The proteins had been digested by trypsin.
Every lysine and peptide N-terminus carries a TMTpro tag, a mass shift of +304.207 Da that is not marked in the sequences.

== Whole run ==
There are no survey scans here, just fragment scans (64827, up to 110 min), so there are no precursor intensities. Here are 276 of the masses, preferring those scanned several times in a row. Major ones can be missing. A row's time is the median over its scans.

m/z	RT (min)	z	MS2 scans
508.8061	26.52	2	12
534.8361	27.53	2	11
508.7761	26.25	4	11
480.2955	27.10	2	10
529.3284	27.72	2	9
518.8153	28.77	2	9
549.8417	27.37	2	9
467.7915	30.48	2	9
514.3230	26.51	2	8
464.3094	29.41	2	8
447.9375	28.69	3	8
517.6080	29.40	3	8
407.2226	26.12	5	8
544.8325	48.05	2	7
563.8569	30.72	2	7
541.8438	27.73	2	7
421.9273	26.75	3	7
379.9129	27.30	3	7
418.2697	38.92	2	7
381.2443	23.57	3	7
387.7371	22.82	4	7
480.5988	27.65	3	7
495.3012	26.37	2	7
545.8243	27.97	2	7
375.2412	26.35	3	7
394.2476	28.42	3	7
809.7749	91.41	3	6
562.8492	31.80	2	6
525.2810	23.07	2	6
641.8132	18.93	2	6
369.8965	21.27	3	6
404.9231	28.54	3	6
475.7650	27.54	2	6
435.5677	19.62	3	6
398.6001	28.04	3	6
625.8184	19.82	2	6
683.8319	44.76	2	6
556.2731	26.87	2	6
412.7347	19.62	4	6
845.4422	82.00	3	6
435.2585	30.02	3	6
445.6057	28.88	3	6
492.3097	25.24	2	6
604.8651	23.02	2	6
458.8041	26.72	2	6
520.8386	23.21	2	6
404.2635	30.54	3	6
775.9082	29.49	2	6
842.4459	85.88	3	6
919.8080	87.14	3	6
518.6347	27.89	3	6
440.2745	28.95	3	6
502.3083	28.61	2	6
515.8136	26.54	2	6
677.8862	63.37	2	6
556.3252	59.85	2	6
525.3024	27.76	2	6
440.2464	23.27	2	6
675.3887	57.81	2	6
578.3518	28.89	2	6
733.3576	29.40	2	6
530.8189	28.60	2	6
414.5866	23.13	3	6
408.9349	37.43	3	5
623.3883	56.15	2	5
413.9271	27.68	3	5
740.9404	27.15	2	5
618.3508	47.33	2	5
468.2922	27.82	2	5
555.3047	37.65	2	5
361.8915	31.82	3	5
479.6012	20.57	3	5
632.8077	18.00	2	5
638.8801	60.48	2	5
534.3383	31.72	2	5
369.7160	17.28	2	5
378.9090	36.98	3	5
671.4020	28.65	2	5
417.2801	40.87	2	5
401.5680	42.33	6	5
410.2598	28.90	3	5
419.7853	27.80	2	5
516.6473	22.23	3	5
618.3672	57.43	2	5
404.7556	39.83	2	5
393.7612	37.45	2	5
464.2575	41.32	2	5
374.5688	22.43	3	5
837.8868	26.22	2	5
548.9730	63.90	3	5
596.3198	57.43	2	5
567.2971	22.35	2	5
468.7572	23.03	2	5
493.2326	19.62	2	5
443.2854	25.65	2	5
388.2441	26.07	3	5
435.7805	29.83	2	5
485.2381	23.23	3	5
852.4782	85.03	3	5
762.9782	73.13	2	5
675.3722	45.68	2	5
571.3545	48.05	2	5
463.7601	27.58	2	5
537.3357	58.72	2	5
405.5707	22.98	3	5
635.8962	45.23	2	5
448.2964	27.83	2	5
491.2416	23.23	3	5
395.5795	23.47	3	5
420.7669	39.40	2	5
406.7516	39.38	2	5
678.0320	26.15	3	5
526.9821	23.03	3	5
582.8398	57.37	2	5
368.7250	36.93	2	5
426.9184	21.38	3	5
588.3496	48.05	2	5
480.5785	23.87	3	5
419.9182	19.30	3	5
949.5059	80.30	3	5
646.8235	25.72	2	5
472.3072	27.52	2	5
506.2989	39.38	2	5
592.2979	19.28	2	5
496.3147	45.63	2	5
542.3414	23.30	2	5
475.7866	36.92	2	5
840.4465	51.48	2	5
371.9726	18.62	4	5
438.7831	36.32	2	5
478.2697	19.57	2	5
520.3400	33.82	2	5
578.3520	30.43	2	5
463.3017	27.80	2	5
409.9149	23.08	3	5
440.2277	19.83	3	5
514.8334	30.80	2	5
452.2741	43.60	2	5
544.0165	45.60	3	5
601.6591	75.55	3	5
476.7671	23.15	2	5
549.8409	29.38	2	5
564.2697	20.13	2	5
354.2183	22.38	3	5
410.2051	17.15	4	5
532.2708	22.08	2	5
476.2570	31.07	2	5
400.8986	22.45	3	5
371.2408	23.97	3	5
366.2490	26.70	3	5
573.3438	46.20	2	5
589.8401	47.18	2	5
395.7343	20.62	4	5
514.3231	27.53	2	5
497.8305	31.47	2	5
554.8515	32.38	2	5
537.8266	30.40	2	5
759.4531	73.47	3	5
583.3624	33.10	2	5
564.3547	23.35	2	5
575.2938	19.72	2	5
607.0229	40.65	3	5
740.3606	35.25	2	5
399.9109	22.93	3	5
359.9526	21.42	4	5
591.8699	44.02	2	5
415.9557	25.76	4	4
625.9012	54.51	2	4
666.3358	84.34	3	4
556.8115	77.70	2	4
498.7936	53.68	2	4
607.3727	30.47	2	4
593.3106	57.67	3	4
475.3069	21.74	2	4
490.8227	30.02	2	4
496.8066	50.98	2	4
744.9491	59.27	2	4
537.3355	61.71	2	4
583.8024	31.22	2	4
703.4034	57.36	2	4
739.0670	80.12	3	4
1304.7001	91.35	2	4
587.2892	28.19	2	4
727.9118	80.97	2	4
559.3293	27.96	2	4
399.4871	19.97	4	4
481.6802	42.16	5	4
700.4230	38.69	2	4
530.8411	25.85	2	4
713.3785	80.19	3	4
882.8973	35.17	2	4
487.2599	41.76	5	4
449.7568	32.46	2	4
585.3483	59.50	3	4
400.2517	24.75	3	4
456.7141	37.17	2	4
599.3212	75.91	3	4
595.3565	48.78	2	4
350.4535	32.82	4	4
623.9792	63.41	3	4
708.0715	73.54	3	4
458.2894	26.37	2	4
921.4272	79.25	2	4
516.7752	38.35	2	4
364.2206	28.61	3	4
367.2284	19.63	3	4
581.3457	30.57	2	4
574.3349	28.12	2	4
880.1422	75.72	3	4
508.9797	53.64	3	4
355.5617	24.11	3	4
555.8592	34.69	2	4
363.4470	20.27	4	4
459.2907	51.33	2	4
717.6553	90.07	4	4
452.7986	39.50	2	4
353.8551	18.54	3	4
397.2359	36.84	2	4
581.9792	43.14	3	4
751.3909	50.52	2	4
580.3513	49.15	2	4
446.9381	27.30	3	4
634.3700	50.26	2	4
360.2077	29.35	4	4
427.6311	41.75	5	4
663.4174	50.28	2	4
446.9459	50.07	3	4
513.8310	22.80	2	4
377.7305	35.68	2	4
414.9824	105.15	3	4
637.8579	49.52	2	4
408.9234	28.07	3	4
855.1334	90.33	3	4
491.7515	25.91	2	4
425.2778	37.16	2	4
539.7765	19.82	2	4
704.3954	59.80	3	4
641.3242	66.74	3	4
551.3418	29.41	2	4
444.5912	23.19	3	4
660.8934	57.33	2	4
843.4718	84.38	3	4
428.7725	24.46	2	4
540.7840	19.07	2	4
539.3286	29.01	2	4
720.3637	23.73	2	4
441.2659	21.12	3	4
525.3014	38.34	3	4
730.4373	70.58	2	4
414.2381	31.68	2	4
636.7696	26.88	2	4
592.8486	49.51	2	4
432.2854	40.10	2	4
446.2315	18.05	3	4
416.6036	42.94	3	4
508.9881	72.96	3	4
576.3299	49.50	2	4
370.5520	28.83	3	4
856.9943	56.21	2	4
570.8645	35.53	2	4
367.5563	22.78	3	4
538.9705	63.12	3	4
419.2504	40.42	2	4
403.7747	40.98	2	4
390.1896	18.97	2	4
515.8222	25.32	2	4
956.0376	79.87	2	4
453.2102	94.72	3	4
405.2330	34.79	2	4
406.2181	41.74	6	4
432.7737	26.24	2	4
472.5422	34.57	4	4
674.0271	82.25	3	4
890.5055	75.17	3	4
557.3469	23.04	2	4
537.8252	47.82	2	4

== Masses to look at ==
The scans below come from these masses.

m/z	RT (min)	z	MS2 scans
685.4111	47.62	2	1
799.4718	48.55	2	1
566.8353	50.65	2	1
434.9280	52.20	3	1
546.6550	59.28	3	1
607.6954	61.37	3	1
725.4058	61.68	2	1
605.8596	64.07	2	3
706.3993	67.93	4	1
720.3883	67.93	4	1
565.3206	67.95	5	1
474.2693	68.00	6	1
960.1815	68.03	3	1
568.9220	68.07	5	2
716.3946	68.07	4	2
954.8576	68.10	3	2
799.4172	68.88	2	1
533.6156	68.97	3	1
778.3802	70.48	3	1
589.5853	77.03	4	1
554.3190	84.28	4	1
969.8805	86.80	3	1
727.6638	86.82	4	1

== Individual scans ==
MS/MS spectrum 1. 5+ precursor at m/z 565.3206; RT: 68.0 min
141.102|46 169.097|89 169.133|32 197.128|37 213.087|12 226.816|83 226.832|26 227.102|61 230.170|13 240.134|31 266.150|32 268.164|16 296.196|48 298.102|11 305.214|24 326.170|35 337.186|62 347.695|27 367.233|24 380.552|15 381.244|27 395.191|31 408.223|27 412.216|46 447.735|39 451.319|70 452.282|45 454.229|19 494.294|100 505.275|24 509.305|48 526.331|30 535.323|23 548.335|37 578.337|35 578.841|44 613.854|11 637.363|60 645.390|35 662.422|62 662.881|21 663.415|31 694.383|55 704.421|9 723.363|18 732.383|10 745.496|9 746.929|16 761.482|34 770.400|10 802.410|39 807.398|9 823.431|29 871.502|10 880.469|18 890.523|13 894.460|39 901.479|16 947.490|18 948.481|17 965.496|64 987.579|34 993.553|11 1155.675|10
Peptide call: FGQGEAAPVVAPAPAPAPEVQT(-h2o)K
Certainty: high
Assigned peaks: 240.13 -> internal-AAP, 266.15 -> internal-PAP, 268.16 -> internal-APV, 296.20 -> internal-PVV, 305.21 -> whole tag, 326.17 -> internal-PEV, 337.19 -> internal-APAP, 367.23 -> internal-APVV, 381.24 -> y(4)^2+, 395.19 -> internal-PAPE, 451.32 -> y(1), 452.28 -> b(1), 454.23 -> internal-PEVQ, 494.29 -> y(6)^2+, 505.28 -> internal-PAPAPA, 509.31 -> b(2), 535.32 -> internal-PVVAPA, 578.34 -> y(8)^2+, 578.84 -> y(8)^2+ 13C, 613.85 -> y(9)^2+, 637.36 -> b(3), 645.39 -> y(3)-NH3, 662.42 -> y(3), 694.38 -> b(4), 761.48 -> y(4), 823.43 -> b(5), 890.52 -> y(5), 894.46 -> b(6), 947.49 -> b(7)-H2O, 948.48 -> b(7)-NH3, 965.50 -> b(7), 987.58 -> y(6), 1155.68 -> y(8)

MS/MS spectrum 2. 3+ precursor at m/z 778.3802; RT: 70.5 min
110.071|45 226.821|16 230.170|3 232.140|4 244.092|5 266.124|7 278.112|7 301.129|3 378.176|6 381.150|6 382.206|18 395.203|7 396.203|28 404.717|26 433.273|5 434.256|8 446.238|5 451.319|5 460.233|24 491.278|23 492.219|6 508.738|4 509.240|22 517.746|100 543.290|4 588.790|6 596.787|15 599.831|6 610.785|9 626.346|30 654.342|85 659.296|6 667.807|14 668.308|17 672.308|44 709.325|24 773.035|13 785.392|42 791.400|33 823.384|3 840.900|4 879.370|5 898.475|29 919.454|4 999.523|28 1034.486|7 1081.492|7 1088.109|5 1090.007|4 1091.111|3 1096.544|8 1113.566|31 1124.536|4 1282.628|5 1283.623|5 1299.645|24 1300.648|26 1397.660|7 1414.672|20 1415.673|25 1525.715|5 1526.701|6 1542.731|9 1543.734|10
Peptide call: EGYHQDWNTLIYNYGR
Certainty: very high
Assigned peaks: 110.07 -> Imm-H, 232.14 -> y(2), 244.09 -> internal-QD, 266.12 -> internal-HQ, 278.11 -> internal-YN, 301.13 -> internal-YH, 378.18 -> y(3)-NH3, 381.15 -> internal-HQD, 395.20 -> y(3), 396.20 -> b(4)^2+, 434.26 -> b(1), 460.23 -> b(5)^2+, 491.28 -> b(2), 492.22 -> y(4)-NH3, 508.74 -> b(6)-H2O^2+, 509.24 -> y(4), 517.75 -> b(6)^2+, 610.79 -> b(7)^2+, 626.35 -> a(3), 654.34 -> b(3), 659.30 -> b(8)-NH3^2+, 667.81 -> b(8)^2+, 668.31 -> b(8)^2+ 13C, 672.31 -> y(5), 709.33 -> b(9)-H2O^2+, 785.39 -> y(6), 791.40 -> b(4), 898.48 -> y(7), 919.45 -> b(5), 999.52 -> y(8), 1034.49 -> b(6), 1096.54 -> y(9)-NH3, 1113.57 -> y(9), 1282.63 -> y(10)-NH3, 1283.62 -> y(10)-NH3 13C, 1299.65 -> y(10), 1300.65 -> y(10) 13C, 1414.67 -> y(11), 1415.67 -> y(11) 13C, 1525.72 -> y(12)-NH3, 1542.73 -> y(12), 1543.73 -> y(12) 13C

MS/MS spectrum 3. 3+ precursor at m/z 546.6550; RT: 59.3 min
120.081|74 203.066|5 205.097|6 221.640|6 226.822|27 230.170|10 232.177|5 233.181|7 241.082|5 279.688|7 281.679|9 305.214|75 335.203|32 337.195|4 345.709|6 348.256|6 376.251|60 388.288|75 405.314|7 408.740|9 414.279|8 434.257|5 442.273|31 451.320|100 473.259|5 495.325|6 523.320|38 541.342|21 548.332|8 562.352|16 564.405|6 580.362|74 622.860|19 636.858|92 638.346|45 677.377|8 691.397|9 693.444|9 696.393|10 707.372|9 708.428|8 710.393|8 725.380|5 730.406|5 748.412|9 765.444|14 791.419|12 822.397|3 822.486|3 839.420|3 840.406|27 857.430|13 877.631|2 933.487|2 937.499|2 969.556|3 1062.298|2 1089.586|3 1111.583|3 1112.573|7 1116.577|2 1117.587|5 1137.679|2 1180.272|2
Peptide call: HVQFEIEK
Certainty: very high
Assigned peaks: 120.08 -> Imm-F, 221.64 -> b(1)^2+, 281.68 -> y(2)-H2O^2+, 305.21 -> whole tag, 335.20 -> b(3)^2+, 408.74 -> b(4)^2+, 414.28 -> a(1), 442.27 -> b(1), 451.32 -> y(1), 473.26 -> b(5)^2+, 541.34 -> b(2), 562.35 -> y(2)-H2O, 580.36 -> y(2), 693.44 -> y(3), 822.49 -> y(4), 969.56 -> y(5)
Probably mixed in: AFDSDKFGQEK (4+), giving 523.32 -> b(2), 638.35 -> b(3), 725.38 -> b(4), 765.44 -> y(4), 840.41 -> b(5)

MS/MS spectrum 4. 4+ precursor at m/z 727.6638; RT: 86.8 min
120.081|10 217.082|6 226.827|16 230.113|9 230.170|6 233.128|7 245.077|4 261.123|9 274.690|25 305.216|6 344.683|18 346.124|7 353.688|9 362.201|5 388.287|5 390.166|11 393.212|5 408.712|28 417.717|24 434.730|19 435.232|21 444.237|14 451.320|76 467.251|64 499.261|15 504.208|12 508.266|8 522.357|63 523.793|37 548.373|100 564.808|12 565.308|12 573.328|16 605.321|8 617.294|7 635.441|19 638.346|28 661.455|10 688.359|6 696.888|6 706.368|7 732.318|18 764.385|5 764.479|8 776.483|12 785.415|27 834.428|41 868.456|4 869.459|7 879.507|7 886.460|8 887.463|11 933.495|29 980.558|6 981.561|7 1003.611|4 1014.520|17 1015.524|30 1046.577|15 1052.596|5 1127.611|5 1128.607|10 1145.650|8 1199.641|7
Peptide call: EGGGTQVLVLTGVPYENLDLPK
Certainty: very high
Assigned peaks: 274.69 -> y(2)^2+, 305.22 -> whole tag, 390.17 -> internal-PYE, 451.32 -> y(1), 504.21 -> internal-PYEN, 548.37 -> y(2), 605.32 -> b(4), 617.29 -> internal-PYENL, 661.46 -> y(3), 688.36 -> b(5)-H2O, 696.89 -> y(9)^2+, 706.37 -> b(5), 732.32 -> internal-PYENLD, 776.48 -> y(4), 834.43 -> b(6), 933.50 -> b(7), 1003.61 -> y(6), 1046.58 -> b(8), 1145.65 -> b(9)
Probably mixed in: EGFFTQLATDELAK (3+), giving 522.36 -> y(2), 635.44 -> y(3), 638.35 -> b(3), 764.48 -> y(4), 785.42 -> b(4), 879.51 -> y(5), 886.46 -> b(5), 980.56 -> y(6), 1014.52 -> b(6), 1127.61 -> b(7)

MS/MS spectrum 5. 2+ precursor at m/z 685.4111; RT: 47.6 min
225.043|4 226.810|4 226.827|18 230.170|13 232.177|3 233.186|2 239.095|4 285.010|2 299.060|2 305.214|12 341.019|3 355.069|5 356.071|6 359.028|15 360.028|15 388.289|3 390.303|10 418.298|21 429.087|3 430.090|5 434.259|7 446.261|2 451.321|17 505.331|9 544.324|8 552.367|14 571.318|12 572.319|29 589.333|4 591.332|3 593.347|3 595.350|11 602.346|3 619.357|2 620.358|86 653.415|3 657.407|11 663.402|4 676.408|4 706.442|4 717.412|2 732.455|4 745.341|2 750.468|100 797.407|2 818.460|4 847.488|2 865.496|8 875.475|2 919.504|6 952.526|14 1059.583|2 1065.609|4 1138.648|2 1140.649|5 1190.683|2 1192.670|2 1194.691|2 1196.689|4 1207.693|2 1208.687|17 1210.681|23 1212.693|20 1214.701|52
Peptide call: LSDPTTK
Certainty: very high
Assigned peaks: 305.21 -> whole tag, 390.30 -> a(1), 418.30 -> b(1), 451.32 -> y(1), 505.33 -> b(2), 552.37 -> y(2), 602.35 -> b(3)-H2O, 620.36 -> b(3), 653.42 -> y(3), 676.41 -> precursor-H2O^2+, 717.41 -> b(4), 732.46 -> y(4)-H2O, 750.47 -> y(4), 818.46 -> b(5), 847.49 -> y(5)-H2O, 865.50 -> y(5), 919.50 -> b(6), 952.53 -> y(6)

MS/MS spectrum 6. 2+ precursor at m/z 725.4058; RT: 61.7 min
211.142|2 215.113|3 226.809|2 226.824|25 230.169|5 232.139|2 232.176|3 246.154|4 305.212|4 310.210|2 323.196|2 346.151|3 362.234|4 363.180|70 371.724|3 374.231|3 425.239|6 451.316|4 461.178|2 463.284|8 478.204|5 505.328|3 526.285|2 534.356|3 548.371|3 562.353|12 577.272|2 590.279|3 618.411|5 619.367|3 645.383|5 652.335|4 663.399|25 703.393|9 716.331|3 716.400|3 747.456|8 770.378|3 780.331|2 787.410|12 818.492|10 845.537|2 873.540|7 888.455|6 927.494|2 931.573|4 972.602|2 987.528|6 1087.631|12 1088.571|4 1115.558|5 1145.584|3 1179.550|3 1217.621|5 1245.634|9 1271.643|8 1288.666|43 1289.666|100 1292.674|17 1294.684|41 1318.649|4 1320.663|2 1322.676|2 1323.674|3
Peptide call: GTVTPIVDMGR
Certainty: very high
Assigned peaks: 215.11 -> y(2)-NH3, 232.14 -> y(2), 305.21 -> whole tag, 310.21 -> internal-PIV, 346.15 -> y(3)-NH3, 362.23 -> b(1), 363.18 -> y(3), 425.24 -> internal-PIVD, 461.18 -> y(4)-NH3, 463.28 -> b(2), 478.20 -> y(4), 534.36 -> a(3), 562.35 -> b(3), 577.27 -> y(5), 645.38 -> b(4)-H2O, 663.40 -> b(4), 716.40 -> precursor-H2O^2+, 770.38 -> y(7)-NH3, 787.41 -> y(7), 845.54 -> a(6), 873.54 -> b(6), 888.46 -> y(8), 972.60 -> b(7), 987.53 -> y(9), 1087.63 -> b(8), 1088.57 -> y(10)

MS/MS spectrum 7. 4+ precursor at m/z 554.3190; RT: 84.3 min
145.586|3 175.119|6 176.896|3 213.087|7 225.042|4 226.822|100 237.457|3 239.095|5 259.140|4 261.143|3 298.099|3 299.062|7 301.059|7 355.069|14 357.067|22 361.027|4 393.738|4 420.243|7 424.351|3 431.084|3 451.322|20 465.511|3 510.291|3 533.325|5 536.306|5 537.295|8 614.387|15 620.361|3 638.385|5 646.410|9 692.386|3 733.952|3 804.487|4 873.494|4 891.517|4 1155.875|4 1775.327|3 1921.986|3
Peptide call: DILTGSIDGVPDIYK
Certainty: very high
Assigned peaks: 420.24 -> b(1), 451.32 -> y(1), 533.33 -> b(2), 614.39 -> y(2), 646.41 -> b(3), 804.49 -> b(5), 873.49 -> b(6)-H2O, 891.52 -> b(6)

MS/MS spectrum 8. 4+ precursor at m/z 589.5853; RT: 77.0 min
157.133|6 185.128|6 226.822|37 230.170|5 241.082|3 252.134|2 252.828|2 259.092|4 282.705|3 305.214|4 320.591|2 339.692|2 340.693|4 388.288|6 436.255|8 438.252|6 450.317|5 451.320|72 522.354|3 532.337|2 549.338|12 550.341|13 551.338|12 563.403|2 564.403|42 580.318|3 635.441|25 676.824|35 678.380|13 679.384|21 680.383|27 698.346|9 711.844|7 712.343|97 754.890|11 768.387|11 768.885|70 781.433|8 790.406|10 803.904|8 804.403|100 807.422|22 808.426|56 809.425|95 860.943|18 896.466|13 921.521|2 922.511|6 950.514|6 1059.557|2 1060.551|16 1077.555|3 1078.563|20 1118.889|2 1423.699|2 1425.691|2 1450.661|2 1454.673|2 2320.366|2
Peptide call: TMGDATRGEEAIALALK
Certainty: high
Assigned peaks: 157.13 -> internal-AI-CO, 185.13 -> internal-AI, 241.08 -> internal-EE-H2O, 259.09 -> internal-EE, 282.71 -> y(2)^2+, 305.21 -> whole tag, 451.32 -> y(1), 564.40 -> y(2), 635.44 -> y(3), 676.82 -> b(10)^2+, 712.34 -> b(11)^2+, 768.89 -> b(12)^2+, 804.40 -> b(13)^2+, 860.94 -> b(14)^2+, 896.47 -> b(15)^2+

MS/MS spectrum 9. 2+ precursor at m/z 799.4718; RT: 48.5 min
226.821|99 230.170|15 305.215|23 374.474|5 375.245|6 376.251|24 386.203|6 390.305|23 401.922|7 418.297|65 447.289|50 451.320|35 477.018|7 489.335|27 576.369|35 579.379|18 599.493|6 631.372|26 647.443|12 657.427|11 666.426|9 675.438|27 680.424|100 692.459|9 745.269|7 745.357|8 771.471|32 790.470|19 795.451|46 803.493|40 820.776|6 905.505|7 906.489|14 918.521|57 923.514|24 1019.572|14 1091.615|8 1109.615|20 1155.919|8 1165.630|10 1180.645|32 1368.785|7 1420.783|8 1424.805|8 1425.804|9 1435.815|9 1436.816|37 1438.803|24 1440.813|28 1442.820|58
Peptide call: IASVQN(deam)TQK
Certainty: very high
Assigned peaks: 305.22 -> whole tag, 386.20 -> internal-ASVQ, 390.31 -> a(1), 418.30 -> b(1), 451.32 -> y(1), 489.34 -> b(2), 576.37 -> b(3), 579.38 -> y(2), 647.44 -> a(4), 657.43 -> b(4)-H2O, 675.44 -> b(4), 680.42 -> y(3), 790.47 -> precursor-H2O^2+, 795.45 -> y(4), 803.49 -> b(5), 905.51 -> y(5)-H2O, 906.49 -> y(5)-NH3, 918.52 -> b(6), 923.51 -> y(5), 1019.57 -> b(7), 1091.62 -> y(7)-H2O, 1109.62 -> y(7), 1180.65 -> y(8)

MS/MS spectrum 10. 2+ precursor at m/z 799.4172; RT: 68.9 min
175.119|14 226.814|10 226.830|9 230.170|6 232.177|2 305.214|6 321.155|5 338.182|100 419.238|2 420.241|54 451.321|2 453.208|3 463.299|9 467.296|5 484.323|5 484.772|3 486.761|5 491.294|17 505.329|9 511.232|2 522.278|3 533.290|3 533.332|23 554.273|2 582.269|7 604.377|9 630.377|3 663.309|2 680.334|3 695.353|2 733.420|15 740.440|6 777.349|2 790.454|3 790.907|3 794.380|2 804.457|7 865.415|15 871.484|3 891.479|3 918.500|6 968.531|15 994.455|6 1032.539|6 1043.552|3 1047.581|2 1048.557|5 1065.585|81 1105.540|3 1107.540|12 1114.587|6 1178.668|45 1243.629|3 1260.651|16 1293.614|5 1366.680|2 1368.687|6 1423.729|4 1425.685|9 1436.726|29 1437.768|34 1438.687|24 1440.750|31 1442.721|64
Peptide call: WLEANNIDYR
Certainty: very high
Assigned peaks: 175.12 -> y(1), 305.21 -> whole tag, 321.16 -> y(2)-NH3, 338.18 -> y(2), 453.21 -> y(3), 463.30 -> a(1), 491.29 -> b(1), 554.27 -> y(9)^2+, 604.38 -> b(2), 663.31 -> y(5)-NH3, 680.33 -> y(5), 733.42 -> b(3), 777.35 -> y(6)-NH3, 790.91 -> precursor-NH3^2+, 794.38 -> y(6), 804.46 -> b(4), 865.42 -> y(7), 918.50 -> b(5), 994.46 -> y(8), 1032.54 -> b(6), 1107.54 -> y(9), 1243.63 -> b(8)-NH3, 1260.65 -> b(8), 1423.73 -> b(9)
Probably mixed in: DIPPMGGAAPLVR (2+), giving 484.32 -> y(4), 630.38 -> b(3), 740.44 -> y(8), 871.48 -> y(9), 968.53 -> y(10), 1043.55 -> b(8), 1065.59 -> y(11), 1114.59 -> b(9), 1178.67 -> y(12)

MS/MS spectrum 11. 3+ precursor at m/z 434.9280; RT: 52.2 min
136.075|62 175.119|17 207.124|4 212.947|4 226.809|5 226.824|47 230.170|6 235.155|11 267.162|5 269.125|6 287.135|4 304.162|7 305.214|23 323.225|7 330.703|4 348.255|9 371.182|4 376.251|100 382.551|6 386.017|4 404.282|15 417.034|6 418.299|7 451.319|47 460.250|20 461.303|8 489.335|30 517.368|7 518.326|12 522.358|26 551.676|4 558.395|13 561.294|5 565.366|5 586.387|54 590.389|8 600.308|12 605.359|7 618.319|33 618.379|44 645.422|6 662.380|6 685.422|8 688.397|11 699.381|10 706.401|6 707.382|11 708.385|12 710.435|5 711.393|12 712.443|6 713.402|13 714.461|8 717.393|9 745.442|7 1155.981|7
Peptide call: APLVGTGVER
Certainty: very high
Assigned peaks: 175.12 -> y(1), 287.14 -> y(2)-NH3, 304.16 -> y(2), 305.21 -> whole tag, 348.26 -> a(1), 376.25 -> b(1), 460.25 -> y(4), 558.40 -> a(3), 561.29 -> y(5), 586.39 -> b(3), 600.31 -> y(6)-H2O, 618.32 -> y(6), 699.38 -> y(7)-H2O, 717.39 -> y(7)

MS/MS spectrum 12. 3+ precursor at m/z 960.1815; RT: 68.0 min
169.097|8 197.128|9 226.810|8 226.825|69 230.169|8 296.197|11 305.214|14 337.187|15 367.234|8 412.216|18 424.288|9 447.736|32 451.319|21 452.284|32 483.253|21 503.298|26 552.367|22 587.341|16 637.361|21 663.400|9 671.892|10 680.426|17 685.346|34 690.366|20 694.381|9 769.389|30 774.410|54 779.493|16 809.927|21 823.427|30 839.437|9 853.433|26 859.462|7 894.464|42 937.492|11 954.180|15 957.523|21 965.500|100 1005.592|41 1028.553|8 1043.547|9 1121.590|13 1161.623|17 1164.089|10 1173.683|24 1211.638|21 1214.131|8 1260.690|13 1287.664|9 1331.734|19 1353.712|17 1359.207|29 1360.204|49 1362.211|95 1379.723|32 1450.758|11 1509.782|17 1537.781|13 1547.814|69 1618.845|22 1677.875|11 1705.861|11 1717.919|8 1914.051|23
Peptide call: none found

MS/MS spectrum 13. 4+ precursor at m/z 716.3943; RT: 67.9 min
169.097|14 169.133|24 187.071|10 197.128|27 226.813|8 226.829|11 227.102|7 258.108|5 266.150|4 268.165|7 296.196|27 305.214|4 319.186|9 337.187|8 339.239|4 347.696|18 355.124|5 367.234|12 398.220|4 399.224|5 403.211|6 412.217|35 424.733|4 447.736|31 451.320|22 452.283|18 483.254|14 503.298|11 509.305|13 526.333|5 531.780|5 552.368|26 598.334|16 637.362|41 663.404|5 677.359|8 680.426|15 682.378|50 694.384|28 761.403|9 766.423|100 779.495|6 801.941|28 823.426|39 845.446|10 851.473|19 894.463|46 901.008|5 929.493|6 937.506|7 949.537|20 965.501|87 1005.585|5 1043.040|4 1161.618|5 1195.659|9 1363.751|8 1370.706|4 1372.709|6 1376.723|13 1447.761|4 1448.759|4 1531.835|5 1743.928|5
Peptide call: none found

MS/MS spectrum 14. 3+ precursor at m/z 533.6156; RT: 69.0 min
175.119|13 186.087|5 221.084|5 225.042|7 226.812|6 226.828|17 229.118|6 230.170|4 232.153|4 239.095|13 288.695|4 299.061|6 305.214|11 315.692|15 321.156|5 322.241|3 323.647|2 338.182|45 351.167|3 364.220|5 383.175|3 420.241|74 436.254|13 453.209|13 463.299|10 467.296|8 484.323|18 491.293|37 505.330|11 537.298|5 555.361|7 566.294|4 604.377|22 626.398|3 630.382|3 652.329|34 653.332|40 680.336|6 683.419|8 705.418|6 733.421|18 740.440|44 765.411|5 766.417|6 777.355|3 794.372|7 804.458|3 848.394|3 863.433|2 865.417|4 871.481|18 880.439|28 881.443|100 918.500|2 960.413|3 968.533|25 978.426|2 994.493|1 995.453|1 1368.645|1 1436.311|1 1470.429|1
Peptide call: WLEANNIDYR selected as M+1
Certainty: very high
Assigned peaks: 175.12 -> y(1), 305.21 -> whole tag, 321.16 -> y(2)-NH3, 338.18 -> y(2), 453.21 -> y(3), 463.30 -> a(1), 491.29 -> b(1), 566.29 -> y(4), 604.38 -> b(2), 680.34 -> y(5), 733.42 -> b(3), 777.36 -> y(6)-NH3, 794.37 -> y(6), 804.46 -> b(4), 848.39 -> y(7)-NH3, 865.42 -> y(7), 918.50 -> b(5)

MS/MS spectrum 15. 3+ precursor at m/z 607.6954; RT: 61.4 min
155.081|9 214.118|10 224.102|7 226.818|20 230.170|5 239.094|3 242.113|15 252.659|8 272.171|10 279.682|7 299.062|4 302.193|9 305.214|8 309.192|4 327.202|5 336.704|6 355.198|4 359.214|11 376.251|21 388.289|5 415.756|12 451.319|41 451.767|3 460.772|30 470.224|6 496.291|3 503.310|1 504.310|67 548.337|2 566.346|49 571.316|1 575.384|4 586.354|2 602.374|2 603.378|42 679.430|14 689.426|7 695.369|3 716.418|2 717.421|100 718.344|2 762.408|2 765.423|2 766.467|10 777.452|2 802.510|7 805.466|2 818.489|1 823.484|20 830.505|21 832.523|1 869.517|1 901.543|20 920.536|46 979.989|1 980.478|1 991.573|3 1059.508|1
Peptide call: AQVNIAPGSLDK
Certainty: very high
Assigned peaks: 155.08 -> internal-PG, 214.12 -> internal-VN, 224.10 -> internal-PGS-H2O, 242.11 -> internal-PGS, 305.21 -> whole tag, 327.20 -> internal-VNI, 355.20 -> internal-PGSL, 376.25 -> b(1), 451.32 -> y(1), 451.77 -> y(6)-H2O^2+, 460.77 -> y(6)^2+, 470.22 -> internal-PGSLD, 496.29 -> y(7)^2+, 504.31 -> b(2), 548.34 -> y(2)-H2O, 566.35 -> y(2), 575.38 -> a(3), 586.35 -> b(3)-NH3, 603.38 -> b(3), 679.43 -> y(3), 689.43 -> a(4), 717.42 -> b(4), 766.47 -> y(4), 802.51 -> a(5), 805.47 -> y(5)-H2O, 823.48 -> y(5), 830.51 -> b(5), 901.54 -> b(6), 920.54 -> y(6), 991.57 -> y(7)

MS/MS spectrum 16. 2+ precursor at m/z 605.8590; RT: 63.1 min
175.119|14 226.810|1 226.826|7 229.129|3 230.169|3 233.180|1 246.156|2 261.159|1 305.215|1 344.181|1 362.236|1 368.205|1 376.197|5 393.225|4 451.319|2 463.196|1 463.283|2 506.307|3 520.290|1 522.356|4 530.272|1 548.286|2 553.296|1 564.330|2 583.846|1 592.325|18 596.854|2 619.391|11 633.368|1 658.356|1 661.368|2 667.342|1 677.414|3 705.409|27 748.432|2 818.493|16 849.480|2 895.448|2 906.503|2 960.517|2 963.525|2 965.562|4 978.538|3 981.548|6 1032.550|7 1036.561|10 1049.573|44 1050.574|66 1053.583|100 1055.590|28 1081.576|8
Peptide call: GTEIIFAR
Certainty: high
Assigned peaks: 175.12 -> y(1), 229.13 -> y(2)-NH3, 246.16 -> y(2), 305.22 -> whole tag, 344.18 -> internal-TEI, 362.24 -> b(1), 376.20 -> y(3)-NH3, 393.23 -> y(3), 463.28 -> b(2), 506.31 -> y(4), 564.33 -> a(3), 592.33 -> b(3), 596.85 -> precursor-H2O^2+, 619.39 -> y(5), 677.41 -> a(4), 705.41 -> b(4), 748.43 -> y(6), 818.49 -> b(5), 849.48 -> y(7), 965.56 -> b(6)

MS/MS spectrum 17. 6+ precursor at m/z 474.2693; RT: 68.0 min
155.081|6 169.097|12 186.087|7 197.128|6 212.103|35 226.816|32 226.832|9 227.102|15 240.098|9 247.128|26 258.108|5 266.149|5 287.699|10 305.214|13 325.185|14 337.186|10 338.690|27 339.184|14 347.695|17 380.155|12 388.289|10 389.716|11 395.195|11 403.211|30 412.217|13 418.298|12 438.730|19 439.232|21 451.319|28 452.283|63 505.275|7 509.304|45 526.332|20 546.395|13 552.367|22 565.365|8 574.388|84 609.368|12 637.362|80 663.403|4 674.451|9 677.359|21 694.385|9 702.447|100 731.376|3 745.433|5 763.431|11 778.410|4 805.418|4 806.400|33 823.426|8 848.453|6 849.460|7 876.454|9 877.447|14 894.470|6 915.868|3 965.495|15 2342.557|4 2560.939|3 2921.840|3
Against scan 1, the neutral mass is about 18.01 Da heavier. Recurring here: that scan's b(1), b(2), b(3), b(4), b(5), b(6), b(7) and y(1).
Peptide call: FGQGEAAPVVAPAPAPAPEVQTK
Certainty: high
Assigned peaks: 240.10 -> internal-GEA-H2O, 258.11 -> internal-GEA, 266.15 -> internal-PAP, 305.21 -> whole tag, 337.19 -> internal-APAP, 395.20 -> internal-PAPE, 451.32 -> y(1), 452.28 -> b(1), 505.28 -> internal-PAPAPA, 509.30 -> b(2), 552.37 -> y(2), 609.37 -> a(3), 637.36 -> b(3), 663.40 -> y(3)-NH3, 677.36 -> b(4)-NH3, 694.39 -> b(4), 805.42 -> b(5)-H2O, 806.40 -> b(5)-NH3, 823.43 -> b(5), 876.45 -> b(6)-H2O, 894.47 -> b(6), 965.50 -> b(7)

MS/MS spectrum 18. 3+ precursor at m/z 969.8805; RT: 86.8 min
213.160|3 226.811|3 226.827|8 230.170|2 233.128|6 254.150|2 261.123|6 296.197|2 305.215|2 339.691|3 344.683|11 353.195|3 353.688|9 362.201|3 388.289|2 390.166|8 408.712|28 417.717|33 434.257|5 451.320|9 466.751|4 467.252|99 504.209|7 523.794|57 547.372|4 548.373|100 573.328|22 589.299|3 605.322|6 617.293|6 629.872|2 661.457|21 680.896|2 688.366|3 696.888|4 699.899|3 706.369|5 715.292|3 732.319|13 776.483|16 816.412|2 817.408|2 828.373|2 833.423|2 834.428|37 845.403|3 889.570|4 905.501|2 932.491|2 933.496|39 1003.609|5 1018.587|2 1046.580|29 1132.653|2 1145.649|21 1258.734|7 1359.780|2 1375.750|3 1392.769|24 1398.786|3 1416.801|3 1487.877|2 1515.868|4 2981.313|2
Same neutral mass as scan 4, in a different charge state and at about the same time. Recurring here: that scan's b(8), b(9), y(1), y(2), y(3), y(4), y(6) and y(9)^2+.
Peptide call: EGGGTQVLVLTGVPYENLDLPK
Certainty: very high
Assigned peaks: 213.16 -> internal-VL, 233.13 -> internal-PY-CO, 254.15 -> internal-GVP, 261.12 -> internal-PY, 305.22 -> whole tag, 390.17 -> internal-PYE, 434.26 -> b(1), 451.32 -> y(1), 504.21 -> internal-PYEN, 548.37 -> y(2), 605.32 -> b(4), 617.29 -> internal-PYENL, 661.46 -> y(3), 696.89 -> y(9)^2+, 706.37 -> b(5), 732.32 -> internal-PYENLD, 776.48 -> y(4), 816.41 -> b(6)-H2O, 817.41 -> b(6)-NH3, 834.43 -> b(6), 889.57 -> y(5), 905.50 -> a(7), 933.50 -> b(7), 1003.61 -> y(6), 1018.59 -> a(8), 1046.58 -> b(8), 1132.65 -> y(7), 1145.65 -> b(9), 1258.73 -> b(10), 1359.78 -> b(11), 1375.75 -> y(9)-NH3, 1392.77 -> y(9), 1398.79 -> b(12)-H2O, 1416.80 -> b(12), 1487.88 -> a(13), 1515.87 -> b(13)

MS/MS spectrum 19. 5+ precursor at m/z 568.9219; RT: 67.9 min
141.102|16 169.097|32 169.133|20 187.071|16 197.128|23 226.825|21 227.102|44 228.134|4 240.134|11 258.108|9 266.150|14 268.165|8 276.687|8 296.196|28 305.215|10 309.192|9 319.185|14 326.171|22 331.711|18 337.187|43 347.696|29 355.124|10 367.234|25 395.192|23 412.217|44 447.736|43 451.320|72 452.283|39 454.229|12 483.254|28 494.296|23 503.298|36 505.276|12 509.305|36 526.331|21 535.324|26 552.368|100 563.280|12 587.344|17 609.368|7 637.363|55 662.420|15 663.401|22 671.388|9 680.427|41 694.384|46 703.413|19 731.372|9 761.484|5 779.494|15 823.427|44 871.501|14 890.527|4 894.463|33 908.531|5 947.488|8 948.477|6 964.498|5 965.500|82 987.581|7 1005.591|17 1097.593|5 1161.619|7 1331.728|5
The same neutral mass as scan 17, at another charge and at about the same time. The peaks in common include that scan's b(2), b(3), b(4), b(5), b(6), b(7), y(1) and y(2).
Peptide call: FGQGEAAPVVAPAPAPAPEVQTK
Certainty: very high
Assigned peaks: 141.10 -> internal-AP-CO, 169.10 -> internal-AP, 169.13 -> internal-PV-CO, 187.07 -> internal-GE, 197.13 -> internal-PV, 227.10 -> internal-PE, 228.13 -> internal-VQ, 240.13 -> internal-AAP, 258.11 -> internal-GEA, 266.15 -> internal-PAP, 268.17 -> internal-APV, 276.69 -> y(2)^2+, 296.20 -> internal-PVV, 305.22 -> whole tag, 326.17 -> internal-PEV, 331.71 -> y(3)-H2O^2+, 337.19 -> internal-APAP, 367.23 -> internal-APVV, 395.19 -> internal-PAPE, 451.32 -> y(1), 452.28 -> b(1), 454.23 -> internal-PEVQ, 494.30 -> y(6)-H2O^2+, 503.30 -> y(6)^2+, 505.28 -> internal-PAPAPA, 509.31 -> b(2), 535.32 -> internal-PVVAPA, 552.37 -> y(2), 563.28 -> internal-PAPAPE, 587.34 -> y(8)^2+, 609.37 -> a(3), 637.36 -> b(3), 662.42 -> y(3)-H2O, 663.40 -> y(3)-NH3, 671.39 -> y(10)^2+, 680.43 -> y(3), 694.38 -> b(4), 761.48 -> y(4)-H2O, 779.49 -> y(4), 823.43 -> b(5), 890.53 -> y(5)-H2O, 894.46 -> b(6), 908.53 -> y(5), 947.49 -> b(7)-H2O, 948.48 -> b(7)-NH3, 965.50 -> b(7), 987.58 -> y(6)-H2O, 1005.59 -> y(6), 1161.62 -> b(9), 1331.73 -> b(11)

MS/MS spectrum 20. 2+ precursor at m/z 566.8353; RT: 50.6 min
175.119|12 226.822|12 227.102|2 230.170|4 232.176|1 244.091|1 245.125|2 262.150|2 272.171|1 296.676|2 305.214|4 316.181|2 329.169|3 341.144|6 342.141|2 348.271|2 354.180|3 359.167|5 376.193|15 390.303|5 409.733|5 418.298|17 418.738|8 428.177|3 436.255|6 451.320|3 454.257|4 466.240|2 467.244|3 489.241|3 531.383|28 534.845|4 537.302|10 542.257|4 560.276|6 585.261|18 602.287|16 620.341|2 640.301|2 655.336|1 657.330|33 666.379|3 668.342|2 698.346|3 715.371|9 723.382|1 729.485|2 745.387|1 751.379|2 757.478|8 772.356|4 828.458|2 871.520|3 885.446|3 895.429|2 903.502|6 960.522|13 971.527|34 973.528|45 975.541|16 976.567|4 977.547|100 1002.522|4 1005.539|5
Peptide call: LLPENSR
Certainty: high
Assigned peaks: 175.12 -> y(1), 245.13 -> y(2)-NH3, 262.15 -> y(2), 305.21 -> whole tag, 341.14 -> internal-PEN, 359.17 -> y(3)-NH3, 376.19 -> y(3), 390.30 -> a(1), 418.30 -> b(1), 428.18 -> internal-PENS, 531.38 -> b(2), 585.26 -> y(5)-NH3, 602.29 -> y(5), 698.35 -> y(6)-NH3, 715.37 -> y(6), 729.49 -> a(4), 757.48 -> b(4), 871.52 -> b(5)

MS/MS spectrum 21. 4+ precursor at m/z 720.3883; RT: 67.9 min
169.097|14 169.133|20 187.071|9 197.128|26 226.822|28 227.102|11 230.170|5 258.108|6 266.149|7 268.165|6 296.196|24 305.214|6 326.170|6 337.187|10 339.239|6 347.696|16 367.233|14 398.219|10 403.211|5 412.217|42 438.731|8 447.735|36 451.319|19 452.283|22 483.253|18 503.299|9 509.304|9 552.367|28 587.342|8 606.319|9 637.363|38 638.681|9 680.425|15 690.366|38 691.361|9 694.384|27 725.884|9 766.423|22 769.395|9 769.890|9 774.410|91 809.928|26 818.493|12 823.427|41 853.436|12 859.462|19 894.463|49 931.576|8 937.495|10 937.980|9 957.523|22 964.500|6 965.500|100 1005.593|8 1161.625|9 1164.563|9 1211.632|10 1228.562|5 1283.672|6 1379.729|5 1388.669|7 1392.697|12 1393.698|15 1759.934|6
Peptide call: no peptide assigned

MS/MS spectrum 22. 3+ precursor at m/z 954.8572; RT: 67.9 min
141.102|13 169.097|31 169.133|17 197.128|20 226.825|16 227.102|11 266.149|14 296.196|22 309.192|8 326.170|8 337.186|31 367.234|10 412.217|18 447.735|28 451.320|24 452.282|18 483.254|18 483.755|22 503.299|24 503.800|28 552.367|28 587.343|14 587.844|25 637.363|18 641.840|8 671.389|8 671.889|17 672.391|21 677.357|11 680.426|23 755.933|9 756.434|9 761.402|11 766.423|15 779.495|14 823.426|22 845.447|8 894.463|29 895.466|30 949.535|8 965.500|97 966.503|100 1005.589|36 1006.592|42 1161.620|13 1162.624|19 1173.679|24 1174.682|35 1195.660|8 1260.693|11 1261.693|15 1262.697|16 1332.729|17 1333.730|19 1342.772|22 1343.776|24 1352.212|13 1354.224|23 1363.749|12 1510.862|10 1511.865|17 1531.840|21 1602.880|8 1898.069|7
Peptide call: unassigned

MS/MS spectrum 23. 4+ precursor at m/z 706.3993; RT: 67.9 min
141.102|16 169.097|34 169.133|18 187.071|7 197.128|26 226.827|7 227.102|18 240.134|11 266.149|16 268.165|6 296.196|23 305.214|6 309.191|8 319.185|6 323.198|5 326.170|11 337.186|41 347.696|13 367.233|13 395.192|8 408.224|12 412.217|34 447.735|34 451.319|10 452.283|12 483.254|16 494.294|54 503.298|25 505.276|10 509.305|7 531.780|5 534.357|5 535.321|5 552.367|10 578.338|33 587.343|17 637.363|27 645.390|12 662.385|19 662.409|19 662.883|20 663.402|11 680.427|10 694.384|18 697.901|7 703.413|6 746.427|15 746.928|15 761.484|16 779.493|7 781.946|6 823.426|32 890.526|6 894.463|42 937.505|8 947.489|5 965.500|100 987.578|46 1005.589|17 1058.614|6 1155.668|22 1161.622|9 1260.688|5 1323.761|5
The same neutral mass and time as scan 1, whose b(7), y(3), y(4), y(5), y(6), y(6)^2+, y(8) and y(8)^2+ are here too. So this is probably the same peptide, though this scan can't settle it alone.
Peptide call: no reliable match

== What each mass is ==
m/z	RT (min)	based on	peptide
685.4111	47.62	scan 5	LSDPTTK
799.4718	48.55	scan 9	IASVQN(deam)TQK
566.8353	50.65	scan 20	LLPENSR
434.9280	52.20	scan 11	APLVGTGVER
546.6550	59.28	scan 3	HVQFEIEK
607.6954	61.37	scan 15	AQVNIAPGSLDK
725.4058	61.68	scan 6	GTVTPIVDMGR
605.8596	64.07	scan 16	GTEIIFAR
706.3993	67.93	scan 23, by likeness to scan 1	FGQGEAAPVVAPAPAPAPEVQT(-h2o)K
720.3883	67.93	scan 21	unknown
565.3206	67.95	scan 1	FGQGEAAPVVAPAPAPAPEVQT(-h2o)K
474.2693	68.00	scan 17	FGQGEAAPVVAPAPAPAPEVQTK
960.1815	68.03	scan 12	unknown
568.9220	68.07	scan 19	FGQGEAAPVVAPAPAPAPEVQTK
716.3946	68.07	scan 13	unknown
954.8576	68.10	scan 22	unknown
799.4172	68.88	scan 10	WLEANNIDYR
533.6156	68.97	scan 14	WLEANNIDYR selected as M+1
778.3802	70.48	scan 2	EGYHQDWNTLIYNYGR
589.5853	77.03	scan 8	TMGDATRGEEAIALALK
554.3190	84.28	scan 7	DILTGSIDGVPDIYK
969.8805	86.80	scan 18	EGGGTQVLVLTGVPYENLDLPK
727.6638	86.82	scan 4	EGGGTQVLVLTGVPYENLDLPK